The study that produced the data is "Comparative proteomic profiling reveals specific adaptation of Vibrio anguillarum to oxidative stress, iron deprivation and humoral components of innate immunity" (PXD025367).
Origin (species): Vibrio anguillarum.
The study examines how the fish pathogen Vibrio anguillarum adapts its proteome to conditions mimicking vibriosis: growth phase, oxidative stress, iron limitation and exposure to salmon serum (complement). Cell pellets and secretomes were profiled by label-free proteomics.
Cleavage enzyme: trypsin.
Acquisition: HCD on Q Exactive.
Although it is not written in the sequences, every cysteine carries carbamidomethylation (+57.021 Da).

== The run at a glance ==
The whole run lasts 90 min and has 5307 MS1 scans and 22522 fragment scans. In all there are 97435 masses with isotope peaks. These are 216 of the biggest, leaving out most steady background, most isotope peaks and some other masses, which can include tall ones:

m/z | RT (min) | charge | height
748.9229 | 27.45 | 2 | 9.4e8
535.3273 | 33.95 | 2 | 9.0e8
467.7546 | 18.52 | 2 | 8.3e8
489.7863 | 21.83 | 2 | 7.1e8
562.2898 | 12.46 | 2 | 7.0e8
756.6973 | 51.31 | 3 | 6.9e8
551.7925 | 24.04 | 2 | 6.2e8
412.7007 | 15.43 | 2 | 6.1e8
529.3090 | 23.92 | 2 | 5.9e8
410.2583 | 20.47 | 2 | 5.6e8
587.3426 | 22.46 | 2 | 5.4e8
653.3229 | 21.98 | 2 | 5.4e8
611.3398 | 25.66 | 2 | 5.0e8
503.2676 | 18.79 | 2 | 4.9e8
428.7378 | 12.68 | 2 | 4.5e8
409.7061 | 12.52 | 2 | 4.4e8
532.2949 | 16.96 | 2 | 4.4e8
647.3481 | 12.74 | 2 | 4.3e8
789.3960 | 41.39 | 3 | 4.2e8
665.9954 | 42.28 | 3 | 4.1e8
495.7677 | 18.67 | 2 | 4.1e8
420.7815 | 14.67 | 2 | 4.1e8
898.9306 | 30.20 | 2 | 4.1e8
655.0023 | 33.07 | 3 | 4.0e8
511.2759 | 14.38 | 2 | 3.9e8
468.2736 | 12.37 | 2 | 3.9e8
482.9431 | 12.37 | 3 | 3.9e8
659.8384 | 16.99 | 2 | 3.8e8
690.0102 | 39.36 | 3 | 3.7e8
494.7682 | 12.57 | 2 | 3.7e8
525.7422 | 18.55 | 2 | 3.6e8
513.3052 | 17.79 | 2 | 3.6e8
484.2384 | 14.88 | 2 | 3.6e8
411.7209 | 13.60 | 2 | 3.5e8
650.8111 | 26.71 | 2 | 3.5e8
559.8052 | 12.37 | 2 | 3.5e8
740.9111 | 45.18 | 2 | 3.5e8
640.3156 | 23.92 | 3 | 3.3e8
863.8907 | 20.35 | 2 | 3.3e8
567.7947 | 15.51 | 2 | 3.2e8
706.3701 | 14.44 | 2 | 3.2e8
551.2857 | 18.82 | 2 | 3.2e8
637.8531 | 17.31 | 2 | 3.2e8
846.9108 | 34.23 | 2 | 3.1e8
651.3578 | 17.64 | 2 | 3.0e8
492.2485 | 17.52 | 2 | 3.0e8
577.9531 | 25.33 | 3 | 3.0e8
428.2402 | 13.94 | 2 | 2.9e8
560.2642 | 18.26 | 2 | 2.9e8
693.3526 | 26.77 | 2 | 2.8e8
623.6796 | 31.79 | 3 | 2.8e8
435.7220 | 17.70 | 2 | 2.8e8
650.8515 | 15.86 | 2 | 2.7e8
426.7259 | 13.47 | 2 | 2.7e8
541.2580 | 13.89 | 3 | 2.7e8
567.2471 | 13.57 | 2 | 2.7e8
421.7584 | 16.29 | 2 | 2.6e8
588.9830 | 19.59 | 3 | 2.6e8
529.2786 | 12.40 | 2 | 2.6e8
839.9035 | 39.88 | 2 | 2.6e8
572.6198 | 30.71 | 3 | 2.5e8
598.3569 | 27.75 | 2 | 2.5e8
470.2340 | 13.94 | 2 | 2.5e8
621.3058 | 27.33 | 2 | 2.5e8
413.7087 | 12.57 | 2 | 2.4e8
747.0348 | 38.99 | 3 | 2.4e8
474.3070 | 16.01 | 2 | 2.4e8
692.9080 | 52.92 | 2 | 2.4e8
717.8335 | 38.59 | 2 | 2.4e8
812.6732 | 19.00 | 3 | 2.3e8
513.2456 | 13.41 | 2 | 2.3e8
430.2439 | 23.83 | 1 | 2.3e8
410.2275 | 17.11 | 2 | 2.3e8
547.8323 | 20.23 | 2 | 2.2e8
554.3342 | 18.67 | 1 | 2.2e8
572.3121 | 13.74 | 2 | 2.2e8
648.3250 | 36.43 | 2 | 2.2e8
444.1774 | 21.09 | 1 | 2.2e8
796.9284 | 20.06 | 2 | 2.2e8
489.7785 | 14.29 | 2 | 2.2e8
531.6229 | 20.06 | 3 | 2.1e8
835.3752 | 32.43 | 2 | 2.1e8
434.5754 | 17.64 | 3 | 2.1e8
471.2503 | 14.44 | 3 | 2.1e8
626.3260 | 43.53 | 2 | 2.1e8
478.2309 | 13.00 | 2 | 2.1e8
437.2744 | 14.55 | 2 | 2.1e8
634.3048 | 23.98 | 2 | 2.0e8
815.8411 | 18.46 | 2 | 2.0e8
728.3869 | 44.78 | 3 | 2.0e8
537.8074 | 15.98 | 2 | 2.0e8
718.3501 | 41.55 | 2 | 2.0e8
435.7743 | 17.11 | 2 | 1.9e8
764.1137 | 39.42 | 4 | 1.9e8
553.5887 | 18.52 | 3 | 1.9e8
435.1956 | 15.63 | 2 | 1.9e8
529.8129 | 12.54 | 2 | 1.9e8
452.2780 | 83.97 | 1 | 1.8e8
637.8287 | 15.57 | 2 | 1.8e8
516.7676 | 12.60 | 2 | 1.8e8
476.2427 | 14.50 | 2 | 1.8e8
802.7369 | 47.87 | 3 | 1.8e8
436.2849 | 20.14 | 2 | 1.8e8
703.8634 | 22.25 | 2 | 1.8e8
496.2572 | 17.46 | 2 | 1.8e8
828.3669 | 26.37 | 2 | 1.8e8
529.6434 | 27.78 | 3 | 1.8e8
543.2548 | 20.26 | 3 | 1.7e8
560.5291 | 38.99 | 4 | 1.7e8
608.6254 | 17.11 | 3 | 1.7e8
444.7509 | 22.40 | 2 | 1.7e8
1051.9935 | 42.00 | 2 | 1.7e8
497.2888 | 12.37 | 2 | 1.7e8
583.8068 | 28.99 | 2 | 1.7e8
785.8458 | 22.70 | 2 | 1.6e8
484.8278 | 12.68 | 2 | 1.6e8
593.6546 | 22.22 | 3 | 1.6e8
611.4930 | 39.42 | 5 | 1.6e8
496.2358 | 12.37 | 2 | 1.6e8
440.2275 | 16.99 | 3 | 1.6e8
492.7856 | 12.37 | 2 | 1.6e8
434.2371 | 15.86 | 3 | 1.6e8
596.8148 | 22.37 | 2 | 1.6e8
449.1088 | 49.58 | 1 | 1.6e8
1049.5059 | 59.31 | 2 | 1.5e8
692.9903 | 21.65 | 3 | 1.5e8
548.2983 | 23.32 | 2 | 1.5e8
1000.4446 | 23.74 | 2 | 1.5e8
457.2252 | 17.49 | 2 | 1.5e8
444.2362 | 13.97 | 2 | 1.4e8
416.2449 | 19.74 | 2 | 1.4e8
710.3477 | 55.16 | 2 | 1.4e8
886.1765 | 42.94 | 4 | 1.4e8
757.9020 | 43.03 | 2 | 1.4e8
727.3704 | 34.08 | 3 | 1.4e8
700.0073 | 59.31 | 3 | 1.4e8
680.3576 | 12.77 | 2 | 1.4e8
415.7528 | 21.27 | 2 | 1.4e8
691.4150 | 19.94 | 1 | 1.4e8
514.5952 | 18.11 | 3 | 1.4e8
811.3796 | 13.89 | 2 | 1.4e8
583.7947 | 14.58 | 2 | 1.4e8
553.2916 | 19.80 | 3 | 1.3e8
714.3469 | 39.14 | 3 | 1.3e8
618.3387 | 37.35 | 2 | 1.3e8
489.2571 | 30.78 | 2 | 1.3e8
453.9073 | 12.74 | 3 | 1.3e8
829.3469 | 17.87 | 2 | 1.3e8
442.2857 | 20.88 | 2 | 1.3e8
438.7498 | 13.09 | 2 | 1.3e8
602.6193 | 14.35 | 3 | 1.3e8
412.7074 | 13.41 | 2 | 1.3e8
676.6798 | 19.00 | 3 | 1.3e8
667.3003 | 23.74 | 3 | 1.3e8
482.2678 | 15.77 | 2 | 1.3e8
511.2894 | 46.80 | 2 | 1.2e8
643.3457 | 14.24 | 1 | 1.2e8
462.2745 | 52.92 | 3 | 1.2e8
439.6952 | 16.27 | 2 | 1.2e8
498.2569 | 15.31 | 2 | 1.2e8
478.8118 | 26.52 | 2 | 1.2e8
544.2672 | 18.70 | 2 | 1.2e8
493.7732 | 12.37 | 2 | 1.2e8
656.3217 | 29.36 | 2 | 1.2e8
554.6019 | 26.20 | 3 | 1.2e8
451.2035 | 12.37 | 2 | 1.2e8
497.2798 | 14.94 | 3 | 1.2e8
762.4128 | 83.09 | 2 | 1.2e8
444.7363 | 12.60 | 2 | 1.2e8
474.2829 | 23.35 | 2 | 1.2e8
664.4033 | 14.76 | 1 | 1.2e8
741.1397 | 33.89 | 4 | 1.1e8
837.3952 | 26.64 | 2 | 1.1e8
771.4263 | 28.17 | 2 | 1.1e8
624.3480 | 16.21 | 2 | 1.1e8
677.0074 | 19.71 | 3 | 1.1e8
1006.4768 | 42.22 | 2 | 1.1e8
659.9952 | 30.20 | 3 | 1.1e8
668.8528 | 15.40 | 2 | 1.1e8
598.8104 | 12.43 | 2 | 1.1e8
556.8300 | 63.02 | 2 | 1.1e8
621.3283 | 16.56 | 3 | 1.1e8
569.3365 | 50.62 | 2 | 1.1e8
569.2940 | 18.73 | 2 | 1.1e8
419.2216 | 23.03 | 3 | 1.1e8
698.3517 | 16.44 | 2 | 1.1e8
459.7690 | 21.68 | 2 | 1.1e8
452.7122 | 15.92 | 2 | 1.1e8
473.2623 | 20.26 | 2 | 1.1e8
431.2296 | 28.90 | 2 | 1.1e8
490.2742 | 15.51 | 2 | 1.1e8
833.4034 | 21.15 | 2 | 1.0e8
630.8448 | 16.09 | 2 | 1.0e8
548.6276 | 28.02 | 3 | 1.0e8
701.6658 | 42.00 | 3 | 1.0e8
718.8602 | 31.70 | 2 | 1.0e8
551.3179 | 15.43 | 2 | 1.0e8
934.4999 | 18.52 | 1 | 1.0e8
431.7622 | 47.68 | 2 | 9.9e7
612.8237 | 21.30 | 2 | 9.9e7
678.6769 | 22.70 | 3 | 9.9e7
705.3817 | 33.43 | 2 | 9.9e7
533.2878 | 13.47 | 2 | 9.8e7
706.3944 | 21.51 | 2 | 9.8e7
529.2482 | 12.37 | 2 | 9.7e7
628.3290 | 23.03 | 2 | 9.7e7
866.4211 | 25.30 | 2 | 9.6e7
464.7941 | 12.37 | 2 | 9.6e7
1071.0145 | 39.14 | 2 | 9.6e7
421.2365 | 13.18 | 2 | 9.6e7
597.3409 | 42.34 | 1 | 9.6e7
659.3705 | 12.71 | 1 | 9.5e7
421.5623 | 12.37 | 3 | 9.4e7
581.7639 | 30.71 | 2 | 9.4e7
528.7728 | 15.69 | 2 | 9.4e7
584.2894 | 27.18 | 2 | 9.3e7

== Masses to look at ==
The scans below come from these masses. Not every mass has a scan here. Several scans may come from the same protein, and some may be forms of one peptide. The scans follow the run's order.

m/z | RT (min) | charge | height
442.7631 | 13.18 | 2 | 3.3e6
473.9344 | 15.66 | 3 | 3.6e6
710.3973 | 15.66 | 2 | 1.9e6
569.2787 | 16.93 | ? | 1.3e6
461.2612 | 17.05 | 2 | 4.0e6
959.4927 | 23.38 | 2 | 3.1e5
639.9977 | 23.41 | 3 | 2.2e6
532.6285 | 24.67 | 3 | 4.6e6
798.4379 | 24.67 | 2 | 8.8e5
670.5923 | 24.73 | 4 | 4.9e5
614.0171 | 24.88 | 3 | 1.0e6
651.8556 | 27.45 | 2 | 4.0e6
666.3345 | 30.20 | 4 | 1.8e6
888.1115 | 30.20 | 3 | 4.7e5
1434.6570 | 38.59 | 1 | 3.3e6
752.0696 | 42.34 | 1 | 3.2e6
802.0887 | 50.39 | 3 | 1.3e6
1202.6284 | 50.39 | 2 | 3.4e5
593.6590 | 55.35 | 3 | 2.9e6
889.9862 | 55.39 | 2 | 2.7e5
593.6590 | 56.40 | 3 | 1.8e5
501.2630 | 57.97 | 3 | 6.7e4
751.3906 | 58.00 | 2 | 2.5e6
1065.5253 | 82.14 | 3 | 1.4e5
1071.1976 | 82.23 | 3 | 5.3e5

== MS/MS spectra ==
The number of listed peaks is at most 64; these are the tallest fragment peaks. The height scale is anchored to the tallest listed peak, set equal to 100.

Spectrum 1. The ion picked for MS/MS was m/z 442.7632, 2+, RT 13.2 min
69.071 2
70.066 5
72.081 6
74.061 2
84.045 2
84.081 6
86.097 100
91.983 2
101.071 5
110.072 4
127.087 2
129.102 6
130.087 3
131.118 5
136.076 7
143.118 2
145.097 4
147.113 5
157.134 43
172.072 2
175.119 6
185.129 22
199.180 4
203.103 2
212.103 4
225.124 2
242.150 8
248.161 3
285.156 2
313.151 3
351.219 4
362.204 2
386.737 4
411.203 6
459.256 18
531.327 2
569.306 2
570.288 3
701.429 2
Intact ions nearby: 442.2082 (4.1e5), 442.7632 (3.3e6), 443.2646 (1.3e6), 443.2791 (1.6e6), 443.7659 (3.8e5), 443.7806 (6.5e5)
Best hit: ALIQPNTK
How sure: 99%
Alternative assignments: none found
From: cysteine-S-conjugate beta-lyase (EAY07_01350, A0AAW4AQJ6)
Marked peaks: imm(P) 70.066 | imm(T) 74.061 | imm(Q-NH3) 84.045 | imm(K-NH3) 84.081 | imm(L/I) 86.097 | imm(Q) 101.071 | y1-H2O 129.102 | y1-NH3 130.087 | y1 147.113 | a2 157.134 | b2 185.129 | internal-PN 212.103 | internal-IQ 242.150 | y2 248.161 | y5-H2O++ 285.156 | internal-PNT 313.151 | y3 362.204 | y4 459.256 | y5-H2O 569.306 | y5-NH3 570.288

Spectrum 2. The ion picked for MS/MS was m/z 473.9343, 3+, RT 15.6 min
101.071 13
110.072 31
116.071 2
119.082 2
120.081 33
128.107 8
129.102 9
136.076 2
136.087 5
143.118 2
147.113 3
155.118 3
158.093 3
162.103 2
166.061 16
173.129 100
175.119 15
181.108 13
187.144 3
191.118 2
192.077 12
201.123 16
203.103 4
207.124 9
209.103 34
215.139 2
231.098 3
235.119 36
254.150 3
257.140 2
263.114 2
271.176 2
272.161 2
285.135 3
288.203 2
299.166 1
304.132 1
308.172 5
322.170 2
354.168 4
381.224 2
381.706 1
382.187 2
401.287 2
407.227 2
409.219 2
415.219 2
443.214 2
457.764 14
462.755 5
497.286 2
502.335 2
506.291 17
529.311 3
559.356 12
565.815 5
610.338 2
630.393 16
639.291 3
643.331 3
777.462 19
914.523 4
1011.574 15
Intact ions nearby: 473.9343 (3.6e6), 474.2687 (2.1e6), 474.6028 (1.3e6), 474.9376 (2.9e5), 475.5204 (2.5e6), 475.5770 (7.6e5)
Best hit: TVAHPHFAGTLIR
How sure: 99%
Alternative assignments: none found
From: cysteine-S-conjugate beta-lyase (EAY07_01350, A0AAW4AQJ6)
Marked peaks: imm(H) 110.072 | imm(F) 120.081 | y1-NH3 158.093 | a2 173.129 | y1 175.119 | internal-AH-CO 181.108 | internal-TL-CO 187.144 | b2 201.123 | internal-HP-CO 207.124 | internal-AH 209.103 | internal-TL 215.139 | internal-HP 235.119 | b3-H2O 254.150 | internal-HF-CO 257.140 | y2-NH3 271.176 | b3 272.161 | internal-HF 285.135 | y2 288.203 | internal-VAH 308.172 | b6++ 322.170 | a4 381.224 | internal-PHF 382.187 | y3 401.287 | y11+++ 407.227 | b4 409.219 | internal-AHPH 443.214 | y8++ 457.764 | y9-H2O++ 497.286 | y4 502.335 | y9++ 506.291 | y5 559.356 | y10-H2O++ 565.815 | y11++ 610.338 | y6 630.393 | b6 643.331 | y7 777.462 | y8 914.523 | y9 1011.574

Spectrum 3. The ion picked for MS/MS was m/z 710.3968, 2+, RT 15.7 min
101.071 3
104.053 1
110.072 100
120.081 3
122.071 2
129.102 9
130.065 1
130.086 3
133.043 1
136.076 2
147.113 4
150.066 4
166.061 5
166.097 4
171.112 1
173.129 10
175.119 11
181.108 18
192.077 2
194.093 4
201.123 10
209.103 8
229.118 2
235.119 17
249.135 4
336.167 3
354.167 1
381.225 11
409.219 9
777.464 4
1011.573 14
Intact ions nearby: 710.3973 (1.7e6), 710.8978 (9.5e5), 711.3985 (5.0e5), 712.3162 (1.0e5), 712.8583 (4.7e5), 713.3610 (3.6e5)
The same neutral mass as scan 2, in a different charge state and at about the same time. The peaks in common include scan 2's b2, b4, y1, y7 and y9.
Best hit: TVAHPHFAGTLIR
How sure: 90%
Alternative assignments: none found
From: cysteine-S-conjugate beta-lyase (EAY07_01350, A0AAW4AQJ6)
Marked peaks: imm(H) 110.072 | imm(F) 120.081 | internal-VA 171.112 | a2 173.129 | y1 175.119 | internal-AH-CO 181.108 | b2 201.123 | internal-AH 209.103 | internal-HP 235.119 | a4 381.225 | b4 409.219 | y7 777.464 | y9 1011.573

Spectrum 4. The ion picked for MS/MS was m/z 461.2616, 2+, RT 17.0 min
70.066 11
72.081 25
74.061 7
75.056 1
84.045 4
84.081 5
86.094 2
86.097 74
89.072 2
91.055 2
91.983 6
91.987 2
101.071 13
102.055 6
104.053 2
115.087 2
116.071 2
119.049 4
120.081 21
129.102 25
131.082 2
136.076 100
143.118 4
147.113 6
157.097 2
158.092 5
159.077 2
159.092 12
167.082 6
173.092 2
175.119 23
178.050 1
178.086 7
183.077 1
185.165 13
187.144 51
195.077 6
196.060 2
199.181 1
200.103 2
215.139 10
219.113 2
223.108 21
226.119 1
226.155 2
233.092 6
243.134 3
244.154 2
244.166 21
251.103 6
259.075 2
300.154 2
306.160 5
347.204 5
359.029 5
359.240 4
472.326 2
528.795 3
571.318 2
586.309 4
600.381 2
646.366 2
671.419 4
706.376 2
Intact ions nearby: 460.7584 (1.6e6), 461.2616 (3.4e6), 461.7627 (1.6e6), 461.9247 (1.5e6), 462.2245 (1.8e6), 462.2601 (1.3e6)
Best hit: YSAQLALR
How sure: 75%
Alternative assignments: other, probability 25%
From: cysteine-S-conjugate beta-lyase (EAY07_01350, A0AAW4AQJ6), if the peptide is right
Marked peaks: imm(Q-NH3) 84.045 | imm(L/I) 86.097 | imm(Q) 101.071 | internal-SA-CO 131.082 | imm(Y) 136.076 | y1-NH3 158.092 | internal-SA 159.077 | y1 175.119 | internal-AQ 200.103 | a2 223.108 | b2-H2O 233.092 | b2 251.103 | y3 359.240 | y4 472.326 | y5 600.381 | y6 671.419

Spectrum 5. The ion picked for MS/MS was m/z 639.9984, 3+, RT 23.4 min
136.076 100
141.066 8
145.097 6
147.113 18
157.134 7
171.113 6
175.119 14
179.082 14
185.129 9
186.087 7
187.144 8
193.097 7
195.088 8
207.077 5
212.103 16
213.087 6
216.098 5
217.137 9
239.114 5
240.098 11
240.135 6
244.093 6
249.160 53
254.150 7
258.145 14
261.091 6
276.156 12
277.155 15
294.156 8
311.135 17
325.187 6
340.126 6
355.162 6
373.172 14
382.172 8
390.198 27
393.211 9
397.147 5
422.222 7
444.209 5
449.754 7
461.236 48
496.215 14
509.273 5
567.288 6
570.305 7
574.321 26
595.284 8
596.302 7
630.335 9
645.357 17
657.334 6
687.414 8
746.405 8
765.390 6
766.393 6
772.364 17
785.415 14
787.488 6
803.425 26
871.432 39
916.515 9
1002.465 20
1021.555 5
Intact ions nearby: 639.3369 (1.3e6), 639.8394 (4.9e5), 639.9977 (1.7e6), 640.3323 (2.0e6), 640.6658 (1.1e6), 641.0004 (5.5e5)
Best hit: YIVGHSDVMLGTAIANEK
How sure: 99%
Alternative assignments: none found
From: cysteine-S-conjugate beta-lyase (EAY07_01350, A0AAW4AQJ6)
Marked peaks: imm(Y) 136.076 | y1 147.113 | internal-AI-CO 157.134 | internal-LG 171.113 | internal-AI 185.129 | internal-AN 186.087 | internal-GH 195.088 | internal-NE-CO 216.098 | internal-NE 244.093 | a2 249.160 | y2-H2O 258.145 | y2 276.156 | b2 277.155 | internal-VGH 294.156 | internal-HSD 340.126 | y3-NH3 373.172 | y3 390.198 | y8-H2O++ 393.211 | internal-GHSD 397.147 | y4-NH3 444.209 | y9-H2O++ 449.754 | y4 461.236 | b5 570.305 | y5 574.321 | y6 645.357 | b6 657.334 | y7 746.405 | b7 772.364 | y8-H2O 785.415 | y8 803.425 | b8 871.432 | y9 916.515 | b9 1002.465

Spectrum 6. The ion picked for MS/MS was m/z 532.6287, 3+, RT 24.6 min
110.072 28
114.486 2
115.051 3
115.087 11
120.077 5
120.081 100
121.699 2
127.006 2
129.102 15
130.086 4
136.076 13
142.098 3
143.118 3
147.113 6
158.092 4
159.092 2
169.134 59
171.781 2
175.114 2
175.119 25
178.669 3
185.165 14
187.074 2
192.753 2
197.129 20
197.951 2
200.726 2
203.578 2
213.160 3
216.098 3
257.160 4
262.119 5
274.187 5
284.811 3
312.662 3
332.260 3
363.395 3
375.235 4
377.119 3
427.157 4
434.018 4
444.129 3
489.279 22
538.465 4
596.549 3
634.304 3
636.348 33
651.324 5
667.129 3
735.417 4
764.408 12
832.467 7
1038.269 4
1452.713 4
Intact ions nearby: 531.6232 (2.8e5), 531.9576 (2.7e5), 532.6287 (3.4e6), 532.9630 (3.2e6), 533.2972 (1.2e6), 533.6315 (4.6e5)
Best hit: GGQTHLGLPVFNTVR
How sure: 99%
Alternative assignments: none found
From: Succinate--CoA ligase [ADP-forming] subunit alpha (sucD, A0A191W592)
Marked peaks: imm(H) 110.072 | b2 115.051 | imm(F) 120.081 | y1-NH3 158.092 | internal-PV-CO 169.134 | y1 175.119 | internal-PV 197.129 | internal-NT 216.098 | y2-NH3 257.160 | internal-FN 262.119 | y2 274.187 | y3 375.235 | y4 489.279 | b7-NH3 634.304 | y5 636.348 | b7 651.324 | y6 735.417 | b8 764.408 | y7 832.467

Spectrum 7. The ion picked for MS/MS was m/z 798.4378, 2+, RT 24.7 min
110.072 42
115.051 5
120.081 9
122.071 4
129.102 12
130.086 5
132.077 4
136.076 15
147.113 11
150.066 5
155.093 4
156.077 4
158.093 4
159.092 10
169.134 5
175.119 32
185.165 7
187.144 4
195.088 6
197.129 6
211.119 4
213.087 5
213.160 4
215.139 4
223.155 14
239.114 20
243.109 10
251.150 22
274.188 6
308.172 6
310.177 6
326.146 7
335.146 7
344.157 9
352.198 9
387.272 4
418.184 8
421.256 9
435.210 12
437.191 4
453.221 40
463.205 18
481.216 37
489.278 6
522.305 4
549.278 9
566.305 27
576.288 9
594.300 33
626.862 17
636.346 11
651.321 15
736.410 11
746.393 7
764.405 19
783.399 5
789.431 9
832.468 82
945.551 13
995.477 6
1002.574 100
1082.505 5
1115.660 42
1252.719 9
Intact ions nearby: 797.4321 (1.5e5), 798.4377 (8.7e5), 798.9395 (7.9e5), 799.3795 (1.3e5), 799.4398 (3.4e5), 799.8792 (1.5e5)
Same neutral mass as scan 6, at another charge and at about the same time. Recurring here: scan 6's b2, b7, b8, y1, y2, y4, y5 and y7.
Best hit: GGQTHLGLPVFNTVR
How sure: 99%
Alternative assignments: none found
From: Succinate--CoA ligase [ADP-forming] subunit alpha (sucD, A0A191W592)
Marked peaks: imm(H) 110.072 | b2 115.051 | imm(F) 120.081 | y1-NH3 158.093 | internal-PV-CO 169.134 | y1 175.119 | internal-PV 197.129 | internal-TH-CO 211.119 | internal-HL-CO 223.155 | internal-TH 239.114 | b3 243.109 | internal-HL 251.150 | y2 274.188 | internal-HLG 308.172 | b4-H2O 326.146 | b4 344.157 | internal-THL 352.198 | internal-HLGL 421.256 | a5 453.221 | b5-H2O 463.205 | b5 481.216 | y4 489.278 | a6 566.305 | b6-H2O 576.288 | b6 594.300 | y11++ 626.862 | y5 636.346 | b7 651.321 | a8 736.410 | b8-H2O 746.393 | b8 764.405 | parent-H2O++ 789.431 | y7 832.468 | y8 945.551 | y9 1002.574 | y10 1115.660 | y11 1252.719

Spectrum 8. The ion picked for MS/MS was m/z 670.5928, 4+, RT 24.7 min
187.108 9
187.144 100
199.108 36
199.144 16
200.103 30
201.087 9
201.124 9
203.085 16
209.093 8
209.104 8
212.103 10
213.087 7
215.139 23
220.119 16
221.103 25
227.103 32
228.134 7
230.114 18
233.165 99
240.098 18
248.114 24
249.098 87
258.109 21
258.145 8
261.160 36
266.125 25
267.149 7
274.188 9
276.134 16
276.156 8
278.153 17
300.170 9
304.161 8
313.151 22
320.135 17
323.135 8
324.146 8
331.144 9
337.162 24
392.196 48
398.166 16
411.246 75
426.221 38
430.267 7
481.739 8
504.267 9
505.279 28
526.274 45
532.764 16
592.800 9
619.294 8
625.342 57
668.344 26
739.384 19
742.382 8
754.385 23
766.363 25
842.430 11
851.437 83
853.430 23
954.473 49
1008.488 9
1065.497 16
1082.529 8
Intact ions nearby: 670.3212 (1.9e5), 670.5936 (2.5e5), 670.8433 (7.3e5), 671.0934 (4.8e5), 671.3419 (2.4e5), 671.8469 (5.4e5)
Best hit: QHAQNSLTIAHWLAEQPEVDHVR
How sure: 90%
Alternative assignments: none found
From: cysteine-S-conjugate beta-lyase (EAY07_01350, A0AAW4AQJ6)
Marked peaks: b2-H2O 248.114 | b2-NH3 249.098 | b2 266.125 | y2 274.188 | b3-NH3 320.135 | b3 337.162 | y3 411.246 | y7++ 426.221 | y8-NH3++ 481.739 | y4 526.274 | b11-NH3++ 592.800 | y5 625.342 | b13-NH3++ 742.382 | y6 754.385 | y7 851.437 | b17-H2O++ 954.473

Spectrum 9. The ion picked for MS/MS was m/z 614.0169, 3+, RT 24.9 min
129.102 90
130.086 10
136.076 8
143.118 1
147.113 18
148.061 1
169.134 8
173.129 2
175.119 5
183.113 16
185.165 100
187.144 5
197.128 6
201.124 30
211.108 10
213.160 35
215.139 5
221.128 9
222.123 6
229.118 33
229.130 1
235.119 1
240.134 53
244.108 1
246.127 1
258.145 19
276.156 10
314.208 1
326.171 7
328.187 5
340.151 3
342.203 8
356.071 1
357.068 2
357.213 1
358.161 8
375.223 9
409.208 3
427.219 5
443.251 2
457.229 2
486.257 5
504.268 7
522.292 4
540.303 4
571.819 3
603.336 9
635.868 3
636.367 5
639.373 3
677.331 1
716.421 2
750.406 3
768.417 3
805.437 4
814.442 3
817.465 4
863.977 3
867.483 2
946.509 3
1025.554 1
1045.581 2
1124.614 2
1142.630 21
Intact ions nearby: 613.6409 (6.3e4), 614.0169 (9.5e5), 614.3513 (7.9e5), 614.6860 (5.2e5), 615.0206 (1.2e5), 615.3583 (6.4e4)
Best hit: IVEVEKPVETIVEVEK
How sure: 80%
Alternative assignments: PVETIVEVEKIVEVEK, probability 20%
The fragments do not clearly separate these candidates.
From: DUF2760 domain-containing protein (EAY46_00940, A0ABD4QSW5), if the peptide is right
Marked peaks for the first candidate: y1-H2O 129.102 | y1-NH3 130.086 | y1 147.113 | internal-PV-CO 169.134 | a2 185.165 | internal-TI-CO 187.144 | internal-PV 197.128 | internal-VE-CO 201.124 | internal-VE-H2O 211.108 | b2 213.160 | internal-TI 215.139 | internal-VE 229.118 | y2-H2O 258.145 | y2 276.156 | a3 314.208 | internal-PVE 326.171 | internal-VEV 328.187 | internal-EVE-H2O 340.151 | b3 342.203 | y3-H2O 357.213 | internal-EVE 358.161 | y3 375.223 | internal-PVET 427.219 | internal-VETI 443.251 | internal-VEVE 457.229 | y4-H2O 486.257 | y4 504.268 | internal-PVETI 540.303 | y10++ 571.819 | y5 603.336 | y11++ 635.868 | y11++ iso1 636.367 | internal-PVETIV 639.373 | y6 716.421 | y14-H2O++ 805.437 | y14++ 814.442 | y7 817.465 | y15++ 863.977 | y8 946.509 | y9 1045.581 | b10 1124.614 | y10 1142.630

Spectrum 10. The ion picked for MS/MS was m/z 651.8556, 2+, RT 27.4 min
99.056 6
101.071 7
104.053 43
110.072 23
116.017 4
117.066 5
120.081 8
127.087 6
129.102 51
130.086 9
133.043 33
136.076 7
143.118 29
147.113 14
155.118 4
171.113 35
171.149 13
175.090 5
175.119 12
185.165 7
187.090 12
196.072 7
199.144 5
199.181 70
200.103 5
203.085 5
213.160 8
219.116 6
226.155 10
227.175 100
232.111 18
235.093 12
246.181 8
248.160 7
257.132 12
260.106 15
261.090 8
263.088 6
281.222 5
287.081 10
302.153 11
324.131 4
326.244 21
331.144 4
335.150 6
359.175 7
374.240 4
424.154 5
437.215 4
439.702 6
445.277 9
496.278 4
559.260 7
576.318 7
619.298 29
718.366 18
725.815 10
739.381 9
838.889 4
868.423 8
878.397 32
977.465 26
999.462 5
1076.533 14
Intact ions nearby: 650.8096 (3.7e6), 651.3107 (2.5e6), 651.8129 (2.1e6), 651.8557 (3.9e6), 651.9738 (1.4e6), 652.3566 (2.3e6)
Best hit: ILVVCVGNICR
How sure: 99%
Alternative assignments: none found
From: protein-tyrosine-phosphatase (PL14_07200, A0ABD4QTA4)
Marked peaks: imm(C(cam)) 133.043 | y1 175.119 | a2 199.181 | b2 227.175 | b3 326.244 | y2 335.150 | internal-VVC 359.175 | y7++ 439.702 | y5 619.298 | y6 718.366 | y7 878.397 | y8 977.465 | y9 1076.533
Further peaks fit a co-eluting peptide: VAMMEYMAQVK [z=2] - y1 147.113 | b2 171.113 | y2 246.181 | b3 302.153 | y3 374.240 | y4 445.277 | y5 576.318 | y6 739.381 | y7 868.423 | y8 999.462

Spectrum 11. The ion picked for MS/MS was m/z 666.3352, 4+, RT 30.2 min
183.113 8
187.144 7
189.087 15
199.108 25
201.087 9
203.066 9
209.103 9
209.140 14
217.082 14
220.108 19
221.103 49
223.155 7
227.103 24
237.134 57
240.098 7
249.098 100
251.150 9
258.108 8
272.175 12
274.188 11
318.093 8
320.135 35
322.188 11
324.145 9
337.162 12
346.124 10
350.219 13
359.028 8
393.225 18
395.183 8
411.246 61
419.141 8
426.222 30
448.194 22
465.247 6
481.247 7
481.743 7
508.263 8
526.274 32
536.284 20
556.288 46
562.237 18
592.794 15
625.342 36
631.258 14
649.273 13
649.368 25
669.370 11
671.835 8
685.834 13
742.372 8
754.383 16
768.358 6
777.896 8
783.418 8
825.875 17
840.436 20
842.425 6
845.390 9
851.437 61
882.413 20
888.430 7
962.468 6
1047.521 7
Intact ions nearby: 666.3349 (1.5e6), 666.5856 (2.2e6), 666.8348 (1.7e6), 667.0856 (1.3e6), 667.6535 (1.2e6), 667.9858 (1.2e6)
Relative to scan 8, this peptide measures about 17.03 Da lighter. Recurring here: scan 8's y2, y3, y4, y5, y6, y7 and y7++. Shifted by that mass: that scan's b2 to 249.098, b3 to 320.135.
Best hit: (-17.03)-QHAQNSLTIAHWLAEQPEVDHVR
How sure: 99%
Alternative assignments: none found
From: cysteine-S-conjugate beta-lyase (EAY07_01350, A0AAW4AQJ6)
Marked peaks: internal-PE-CO 199.108 | internal-AE 201.087 | internal-HA 209.103 | internal-HV-CO 209.140 | a2 221.103 | internal-PE 227.103 | internal-HV 237.134 | internal-EQ-H2O 240.098 | b2 249.098 | internal-EQ 258.108 | y2 274.188 | b3 320.135 | internal-IAH 322.188 | internal-HW 324.145 | internal-HAQ 337.162 | internal-AHW 395.183 | y3 411.246 | y7++ 426.222 | b4 448.194 | y8-H2O++ 481.247 | y8-NH3++ 481.743 | y4-H2O 508.263 | y4 526.274 | b5 562.237 | b11++ 592.794 | y5 625.342 | b6-H2O 631.258 | b6 649.273 | b12++ 685.834 | b13++ 742.372 | y6 754.383 | b14++ 777.896 | b8-H2O 845.390 | y7 851.437 | y8-NH3 962.468 | b10 1047.521

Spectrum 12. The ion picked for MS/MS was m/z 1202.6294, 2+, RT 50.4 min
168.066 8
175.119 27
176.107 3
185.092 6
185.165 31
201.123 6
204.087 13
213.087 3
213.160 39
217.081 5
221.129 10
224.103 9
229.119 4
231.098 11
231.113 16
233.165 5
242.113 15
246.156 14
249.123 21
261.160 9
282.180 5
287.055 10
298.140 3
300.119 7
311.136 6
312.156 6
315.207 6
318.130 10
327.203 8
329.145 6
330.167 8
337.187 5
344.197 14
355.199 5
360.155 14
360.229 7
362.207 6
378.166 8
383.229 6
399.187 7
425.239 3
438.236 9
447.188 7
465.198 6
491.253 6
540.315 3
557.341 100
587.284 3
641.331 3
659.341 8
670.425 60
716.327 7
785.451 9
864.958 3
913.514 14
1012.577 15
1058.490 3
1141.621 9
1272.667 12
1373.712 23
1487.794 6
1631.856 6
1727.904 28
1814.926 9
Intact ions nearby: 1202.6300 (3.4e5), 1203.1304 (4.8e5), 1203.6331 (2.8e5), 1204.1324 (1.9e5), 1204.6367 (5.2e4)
Best hit: VLFTESPGSITMEVQDIPTLAR
How sure: 99%
Alternative assignments: none found
From: cysteine-S-conjugate beta-lyase (EAY07_01350, A0AAW4AQJ6)
Marked peaks: y1 175.119 | internal-SP 185.092 | a2 185.165 | internal-SI 201.123 | internal-TE-H2O 213.087 | b2 213.160 | internal-ES 217.081 | internal-FT-CO 221.129 | internal-SPG-H2O 224.103 | internal-EV 229.119 | internal-TE 231.098 | internal-FT-H2O 231.113 | internal-LF-CO 233.165 | internal-SPG 242.113 | y2 246.156 | internal-FT 249.123 | internal-LF 261.160 | internal-TES-H2O 300.119 | internal-TES 318.130 | internal-SPGS 329.145 | internal-LFT-H2O 344.197 | internal-PGSI 355.199 | internal-FTE-H2O 360.155 | b3 360.229 | internal-LFT 362.207 | internal-FTE 378.166 | internal-PTLA 383.229 | internal-FTES 465.198 | internal-LFTE 491.253 | y5-NH3 540.315 | y5 557.341 | internal-PGSITM 587.284 | b6-H2O 659.341 | y6 670.425 | y7 785.451 | y8 913.514 | y9 1012.577 | y10 1141.621 | y11 1272.667 | y12 1373.712 | y16 1727.904 | y17 1814.926

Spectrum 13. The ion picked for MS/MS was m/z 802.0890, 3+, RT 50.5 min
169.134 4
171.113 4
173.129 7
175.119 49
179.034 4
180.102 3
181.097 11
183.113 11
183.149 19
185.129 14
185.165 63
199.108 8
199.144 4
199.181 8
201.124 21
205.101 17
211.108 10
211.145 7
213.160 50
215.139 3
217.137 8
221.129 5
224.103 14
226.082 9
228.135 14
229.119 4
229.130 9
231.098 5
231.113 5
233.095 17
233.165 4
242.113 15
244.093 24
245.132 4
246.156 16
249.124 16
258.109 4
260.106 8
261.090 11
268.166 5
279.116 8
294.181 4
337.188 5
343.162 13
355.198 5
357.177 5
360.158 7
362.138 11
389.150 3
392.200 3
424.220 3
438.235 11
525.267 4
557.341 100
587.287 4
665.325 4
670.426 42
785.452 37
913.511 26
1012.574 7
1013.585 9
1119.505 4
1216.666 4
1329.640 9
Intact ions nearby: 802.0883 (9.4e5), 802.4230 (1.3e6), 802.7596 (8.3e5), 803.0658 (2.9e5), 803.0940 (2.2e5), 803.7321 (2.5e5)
The same neutral mass as scan 12, in a different charge state and at about the same time. The peaks in common include that scan's b2, y1, y2, y5, y6, y7, y8 and y9.
Best hit: VLFTESPGSITMEVQDIPTLAR
How sure: 90%
Alternative assignments: none found
From: cysteine-S-conjugate beta-lyase (EAY07_01350, A0AAW4AQJ6)
Marked peaks: internal-PT-CO 171.113 | internal-SI-CO 173.129 | y1 175.119 | internal-PT-H2O 181.097 | internal-SI-H2O 183.113 | internal-IP-CO 183.149 | internal-LA 185.129 | a2 185.165 | internal-PT 199.108 | internal-SI 201.124 | internal-TM-CO 205.101 | internal-EV-H2O 211.108 | internal-IP 211.145 | b2 213.160 | internal-IT 215.139 | internal-FT-CO 221.129 | internal-SPG-H2O 224.103 | internal-VQ 228.135 | internal-EV 229.119 | y2-NH3 229.130 | internal-TE 231.098 | internal-FT-H2O 231.113 | internal-TM 233.095 | internal-SPG 242.113 | internal-QD 244.093 | y2 246.156 | internal-FT 249.124 | internal-ME 261.090 | internal-VQD 343.162 | internal-PGSI 355.198 | internal-EVQ 357.177 | internal-MEV 360.158 | internal-TME 362.138 | y5 557.341 | internal-PGSITM 587.287 | y6 670.426 | y7 785.452 | y8 913.511 | y9 1012.574

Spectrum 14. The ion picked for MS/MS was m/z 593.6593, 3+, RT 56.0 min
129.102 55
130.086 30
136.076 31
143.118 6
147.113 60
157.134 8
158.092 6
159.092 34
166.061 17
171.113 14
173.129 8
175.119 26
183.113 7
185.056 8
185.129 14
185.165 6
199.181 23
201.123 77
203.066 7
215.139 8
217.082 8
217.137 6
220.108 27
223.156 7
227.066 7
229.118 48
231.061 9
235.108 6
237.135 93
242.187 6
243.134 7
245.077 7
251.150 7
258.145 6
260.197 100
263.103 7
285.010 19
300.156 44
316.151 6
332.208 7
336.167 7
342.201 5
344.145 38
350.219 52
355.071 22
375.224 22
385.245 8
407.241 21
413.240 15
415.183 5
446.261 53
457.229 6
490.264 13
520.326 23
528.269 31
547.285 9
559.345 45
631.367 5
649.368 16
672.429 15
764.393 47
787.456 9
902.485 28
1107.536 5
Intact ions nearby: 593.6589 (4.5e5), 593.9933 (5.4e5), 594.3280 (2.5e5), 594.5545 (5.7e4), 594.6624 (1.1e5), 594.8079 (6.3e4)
Best hit: VHIGLEDIDDLIADLK
How sure: 99%
Alternative assignments: none found
From: cysteine-S-conjugate beta-lyase (EAY07_01350, A0AAW4AQJ6)
Marked peaks: y1-H2O 129.102 | y1-NH3 130.086 | internal-IG-CO 143.118 | y1 147.113 | internal-IA-CO 157.134 | internal-IG 171.113 | internal-IA 185.129 | internal-DI-CO 201.123 | internal-DD-CO 203.066 | internal-LE-CO 215.139 | internal-ED-CO 217.082 | internal-HI-CO 223.156 | internal-ED-H2O 227.066 | internal-DI 229.118 | internal-DD 231.061 | b2 237.135 | y2-H2O 242.187 | internal-LE 243.134 | internal-ED 245.077 | internal-HI 251.150 | y2 260.197 | internal-GLE 300.156 | b3-H2O 332.208 | internal-DLI 342.201 | internal-DID 344.145 | b3 350.219 | y3 375.224 | b4 407.241 | internal-IGLE 413.240 | internal-GLED 415.183 | y4 446.261 | internal-IDDL 457.229 | b5 520.326 | y5 559.345 | b6 649.368 | y6 672.429 | b7 764.393 | y7 787.456 | y8 902.485 | b10 1107.536

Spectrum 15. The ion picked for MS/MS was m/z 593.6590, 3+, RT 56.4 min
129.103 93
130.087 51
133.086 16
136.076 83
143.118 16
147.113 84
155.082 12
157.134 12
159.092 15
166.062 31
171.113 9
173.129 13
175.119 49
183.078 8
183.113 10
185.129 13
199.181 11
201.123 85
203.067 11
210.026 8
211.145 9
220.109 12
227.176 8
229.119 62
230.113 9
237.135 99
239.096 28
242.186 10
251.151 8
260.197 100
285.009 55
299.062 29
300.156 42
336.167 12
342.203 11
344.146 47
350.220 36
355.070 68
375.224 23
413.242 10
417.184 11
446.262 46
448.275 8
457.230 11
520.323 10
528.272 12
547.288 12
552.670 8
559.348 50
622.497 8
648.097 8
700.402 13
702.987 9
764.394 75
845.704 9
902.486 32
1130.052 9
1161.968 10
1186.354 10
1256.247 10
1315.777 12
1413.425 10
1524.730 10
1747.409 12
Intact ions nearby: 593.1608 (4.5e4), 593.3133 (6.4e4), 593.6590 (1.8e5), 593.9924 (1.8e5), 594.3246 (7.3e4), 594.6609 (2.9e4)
Same precursor as scan 14 and at about the same time. Recurring here: that scan's b5, b7, y1, y2, y3, y4, y5 and y8.
Best hit: VHIGLEDIDDLIADLK
How sure: 99%
Alternative assignments: none found
From: cysteine-S-conjugate beta-lyase (EAY07_01350, A0AAW4AQJ6)
Marked peaks: y1-H2O 129.103 | y1-NH3 130.087 | y1 147.113 | b2 237.135 | y2-H2O 242.186 | y2 260.197 | internal-GLE 300.156 | internal-DLI 342.203 | internal-DID 344.146 | b3 350.220 | y3 375.224 | internal-IGLE 413.242 | y4 446.262 | internal-IDDL 457.230 | b5 520.323 | y5 559.348 | b7 764.394 | y8 902.486

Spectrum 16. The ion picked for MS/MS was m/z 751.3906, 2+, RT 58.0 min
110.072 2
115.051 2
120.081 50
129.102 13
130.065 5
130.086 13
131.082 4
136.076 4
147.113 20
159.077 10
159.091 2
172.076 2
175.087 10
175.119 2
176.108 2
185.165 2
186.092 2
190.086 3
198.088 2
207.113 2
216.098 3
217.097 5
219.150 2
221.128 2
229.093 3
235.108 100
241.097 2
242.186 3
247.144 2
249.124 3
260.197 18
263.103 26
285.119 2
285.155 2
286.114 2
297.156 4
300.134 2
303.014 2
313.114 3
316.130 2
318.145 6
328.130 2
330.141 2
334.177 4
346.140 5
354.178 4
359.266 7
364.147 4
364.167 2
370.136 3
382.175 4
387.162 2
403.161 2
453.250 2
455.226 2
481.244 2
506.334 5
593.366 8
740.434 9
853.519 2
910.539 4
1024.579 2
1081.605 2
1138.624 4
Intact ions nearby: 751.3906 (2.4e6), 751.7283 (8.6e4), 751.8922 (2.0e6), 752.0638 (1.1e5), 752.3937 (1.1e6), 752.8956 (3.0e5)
Best hit: DFTGGNGLFSFVLK
How sure: 99%
Alternative assignments: none found
From: cysteine-S-conjugate beta-lyase (EAY07_01350, A0AAW4AQJ6)
Marked peaks: internal-GG 115.051 | imm(F) 120.081 | y1-H2O 129.102 | y1-NH3 130.086 | internal-TG-CO 131.082 | y1 147.113 | internal-TG 159.077 | internal-TGG-H2O 198.088 | internal-TGG 216.098 | internal-FV-CO 219.150 | internal-FT-CO 221.128 | internal-GGN 229.093 | a2 235.108 | y2-H2O 242.186 | internal-FV 247.144 | internal-FT 249.124 | y2 260.197 | b2 263.103 | internal-NGL 285.155 | internal-GGNG 286.114 | internal-TGGN 330.141 | internal-SFV 334.177 | b3-H2O 346.140 | y3 359.266 | b3 364.147 | internal-FSF-H2O 364.167 | internal-FSF 382.175 | b4-H2O 403.161 | internal-FSFV 481.244 | y4 506.334 | y5 593.366 | y6 740.434 | y7 853.519 | y8 910.539 | y9 1024.579 | y10 1081.605 | y11 1138.624

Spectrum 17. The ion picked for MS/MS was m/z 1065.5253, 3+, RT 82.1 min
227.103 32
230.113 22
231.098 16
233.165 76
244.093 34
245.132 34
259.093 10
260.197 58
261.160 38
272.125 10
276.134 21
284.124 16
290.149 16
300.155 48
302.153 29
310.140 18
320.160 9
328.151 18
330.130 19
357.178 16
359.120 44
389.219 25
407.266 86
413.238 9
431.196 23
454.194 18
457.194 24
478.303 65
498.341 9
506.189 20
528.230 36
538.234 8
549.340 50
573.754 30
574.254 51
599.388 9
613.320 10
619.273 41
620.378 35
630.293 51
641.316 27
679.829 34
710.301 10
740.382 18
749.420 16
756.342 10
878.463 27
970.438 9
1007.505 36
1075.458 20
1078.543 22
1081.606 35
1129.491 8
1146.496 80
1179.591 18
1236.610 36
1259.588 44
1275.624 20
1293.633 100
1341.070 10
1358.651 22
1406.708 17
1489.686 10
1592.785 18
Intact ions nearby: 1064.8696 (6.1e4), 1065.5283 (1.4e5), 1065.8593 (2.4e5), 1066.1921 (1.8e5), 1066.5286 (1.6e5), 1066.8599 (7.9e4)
Best hit: LFQDDPETEAIVMIGEIGGTAEEEAAAFIK
How sure: 99%
Alternative assignments: none found
From: Succinate--CoA ligase [ADP-forming] subunit alpha (sucD, A0A191W592)
Marked peaks: internal-PE 227.103 | internal-GTA 230.113 | internal-ET 231.098 | a2 233.165 | internal-QD 244.093 | internal-MI 245.132 | internal-EE 259.093 | y2 260.197 | b2 261.160 | internal-EAA 272.125 | internal-FQ 276.134 | internal-AAF 290.149 | internal-IGE 300.155 | internal-MIG 302.153 | internal-PET-H2O 310.140 | internal-PET 328.151 | internal-AEE 330.130 | internal-GEIG 357.178 | internal-QDD 359.120 | b3 389.219 | y3 407.266 | internal-EAIV 413.238 | internal-MIGE 431.196 | internal-PETE 457.194 | y4 478.303 | internal-FQDD 506.189 | internal-PETEA 528.230 | y5 549.340 | b5 619.273 | y6 620.378 | internal-PETEAI 641.316 | y7 749.420 | y8 878.463 | y9 1007.505 | b9 1075.458 | y10 1078.543 | b10 1146.496 | y11 1179.591 | y12 1236.610 | b11 1259.588 | y13-H2O 1275.624 | y13 1293.633 | b12 1358.651 | y14 1406.708 | b13 1489.686 | y16 1592.785

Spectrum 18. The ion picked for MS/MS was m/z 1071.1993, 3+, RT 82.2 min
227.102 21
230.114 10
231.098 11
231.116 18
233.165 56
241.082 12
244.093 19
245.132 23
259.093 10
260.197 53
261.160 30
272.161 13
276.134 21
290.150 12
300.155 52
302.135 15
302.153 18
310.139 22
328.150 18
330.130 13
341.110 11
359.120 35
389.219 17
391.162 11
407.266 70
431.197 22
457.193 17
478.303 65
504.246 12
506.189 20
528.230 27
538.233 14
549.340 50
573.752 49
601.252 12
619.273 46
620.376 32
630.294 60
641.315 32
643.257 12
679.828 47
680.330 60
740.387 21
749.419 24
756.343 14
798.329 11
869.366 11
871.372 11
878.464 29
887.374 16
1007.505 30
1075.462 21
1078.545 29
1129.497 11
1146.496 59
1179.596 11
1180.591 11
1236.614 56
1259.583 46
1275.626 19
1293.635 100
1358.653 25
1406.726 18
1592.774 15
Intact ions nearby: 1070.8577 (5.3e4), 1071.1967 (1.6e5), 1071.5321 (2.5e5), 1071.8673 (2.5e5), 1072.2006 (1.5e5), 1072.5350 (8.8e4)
Best hit: LFQDDPETEAIVM(+15.99)IGEIGGTAEEEAAAFIK with an M+1 precursor
How sure: 90%
Alternative assignments: none found
From: Succinate--CoA ligase [ADP-forming] subunit alpha (sucD, A0A191W592)
Marked peaks: internal-PE 227.102 | internal-GTA 230.114 | internal-ET 231.098 | a2 233.165 | internal-EE-H2O 241.082 | internal-QD 244.093 | internal-EE 259.093 | y2 260.197 | b2 261.160 | internal-FQ 276.134 | internal-AAF 290.150 | internal-IGE 300.155 | internal-TEA 302.135 | internal-PET-H2O 310.139 | internal-PET 328.150 | internal-AEE 330.130 | internal-QDD 359.120 | b3 389.219 | internal-FQD 391.162 | y3 407.266 | internal-PETE 457.193 | y4 478.303 | b4 504.246 | internal-FQDD 506.189 | internal-PETEA 528.230 | y5 549.340 | b5 619.273 | y6 620.376 | internal-PETEAI 641.315 | y7 749.419 | y8 878.464 | y9 1007.505 | b9 1075.462 | y10 1078.545 | b10 1146.496 | y11 1179.596 | y11 iso1 1180.591 | y12 1236.614 | b11 1259.583 | y13-H2O 1275.626 | y13 1293.635 | b12 1358.653 | y14 1406.726 | y16 1592.774

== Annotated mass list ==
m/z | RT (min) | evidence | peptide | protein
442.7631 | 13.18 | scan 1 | ALIQPNTK | cysteine-S-conjugate beta-lyase (A0AAW4AQJ6)
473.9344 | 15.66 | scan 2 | TVAHPHFAGTLIR | cysteine-S-conjugate beta-lyase (A0AAW4AQJ6)
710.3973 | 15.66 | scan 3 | TVAHPHFAGTLIR | cysteine-S-conjugate beta-lyase (A0AAW4AQJ6)
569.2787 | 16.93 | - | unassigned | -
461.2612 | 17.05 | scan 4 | YSAQLALR (uncertain) | cysteine-S-conjugate beta-lyase (A0AAW4AQJ6), if the peptide is right
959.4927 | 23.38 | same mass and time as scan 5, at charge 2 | YIVGHSDVMLGTAIANEK | cysteine-S-conjugate beta-lyase (A0AAW4AQJ6)
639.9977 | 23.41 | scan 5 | YIVGHSDVMLGTAIANEK | cysteine-S-conjugate beta-lyase (A0AAW4AQJ6)
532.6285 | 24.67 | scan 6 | GGQTHLGLPVFNTVR | sucD
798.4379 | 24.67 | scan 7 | GGQTHLGLPVFNTVR | sucD
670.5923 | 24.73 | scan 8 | QHAQNSLTIAHWLAEQPEVDHVR | cysteine-S-conjugate beta-lyase (A0AAW4AQJ6)
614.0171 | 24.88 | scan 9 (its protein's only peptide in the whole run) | IVEVEKPVETIVEVEK (uncertain) | DUF2760 domain-containing protein (A0ABD4QSW5), if the peptide is right (rests on one peptide)
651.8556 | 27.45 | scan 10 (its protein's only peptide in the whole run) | ILVVCVGNICR | protein-tyrosine-phosphatase (A0ABD4QTA4) (rests on one peptide)
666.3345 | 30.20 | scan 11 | (-17.03)-QHAQNSLTIAHWLAEQPEVDHVR | cysteine-S-conjugate beta-lyase (A0AAW4AQJ6)
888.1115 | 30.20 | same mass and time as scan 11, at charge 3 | (-17.03)-QHAQNSLTIAHWLAEQPEVDHVR | cysteine-S-conjugate beta-lyase (A0AAW4AQJ6)
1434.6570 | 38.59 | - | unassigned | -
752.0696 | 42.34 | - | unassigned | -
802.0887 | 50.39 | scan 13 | VLFTESPGSITMEVQDIPTLAR | cysteine-S-conjugate beta-lyase (A0AAW4AQJ6)
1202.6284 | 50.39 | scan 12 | VLFTESPGSITMEVQDIPTLAR | cysteine-S-conjugate beta-lyase (A0AAW4AQJ6)
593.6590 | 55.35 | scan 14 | VHIGLEDIDDLIADLK | cysteine-S-conjugate beta-lyase (A0AAW4AQJ6)
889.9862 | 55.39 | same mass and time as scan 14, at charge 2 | VHIGLEDIDDLIADLK | cysteine-S-conjugate beta-lyase (A0AAW4AQJ6)
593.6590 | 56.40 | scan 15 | VHIGLEDIDDLIADLK | cysteine-S-conjugate beta-lyase (A0AAW4AQJ6)
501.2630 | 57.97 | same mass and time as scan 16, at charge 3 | DFTGGNGLFSFVLK | cysteine-S-conjugate beta-lyase (A0AAW4AQJ6)
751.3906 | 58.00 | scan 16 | DFTGGNGLFSFVLK | cysteine-S-conjugate beta-lyase (A0AAW4AQJ6)
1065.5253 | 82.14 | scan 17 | LFQDDPETEAIVMIGEIGGTAEEEAAAFIK | sucD
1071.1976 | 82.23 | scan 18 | LFQDDPETEAIVM(+15.99)IGEIGGTAEEEAAAFIK with an M+1 precursor | sucD

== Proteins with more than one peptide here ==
- Scans 1, 2, 3, 5, 8, 11, 12, 13, 14, 15 and 16: 7 peptides of cysteine-S-conjugate beta-lyase (EAY07_01350, A0AAW4AQJ6). These scans cover residues 141-170, 208-225, 262-284, 300-313 and 356-384 of its 398 residues. Scan 4 may belong here too.
- Scans 6, 7, 17 and 18: 2 peptides of Succinate--CoA ligase [ADP-forming] subunit alpha (sucD, A0A191W592). These scans cover residues 44-58 and 194-223 of its 290 residues.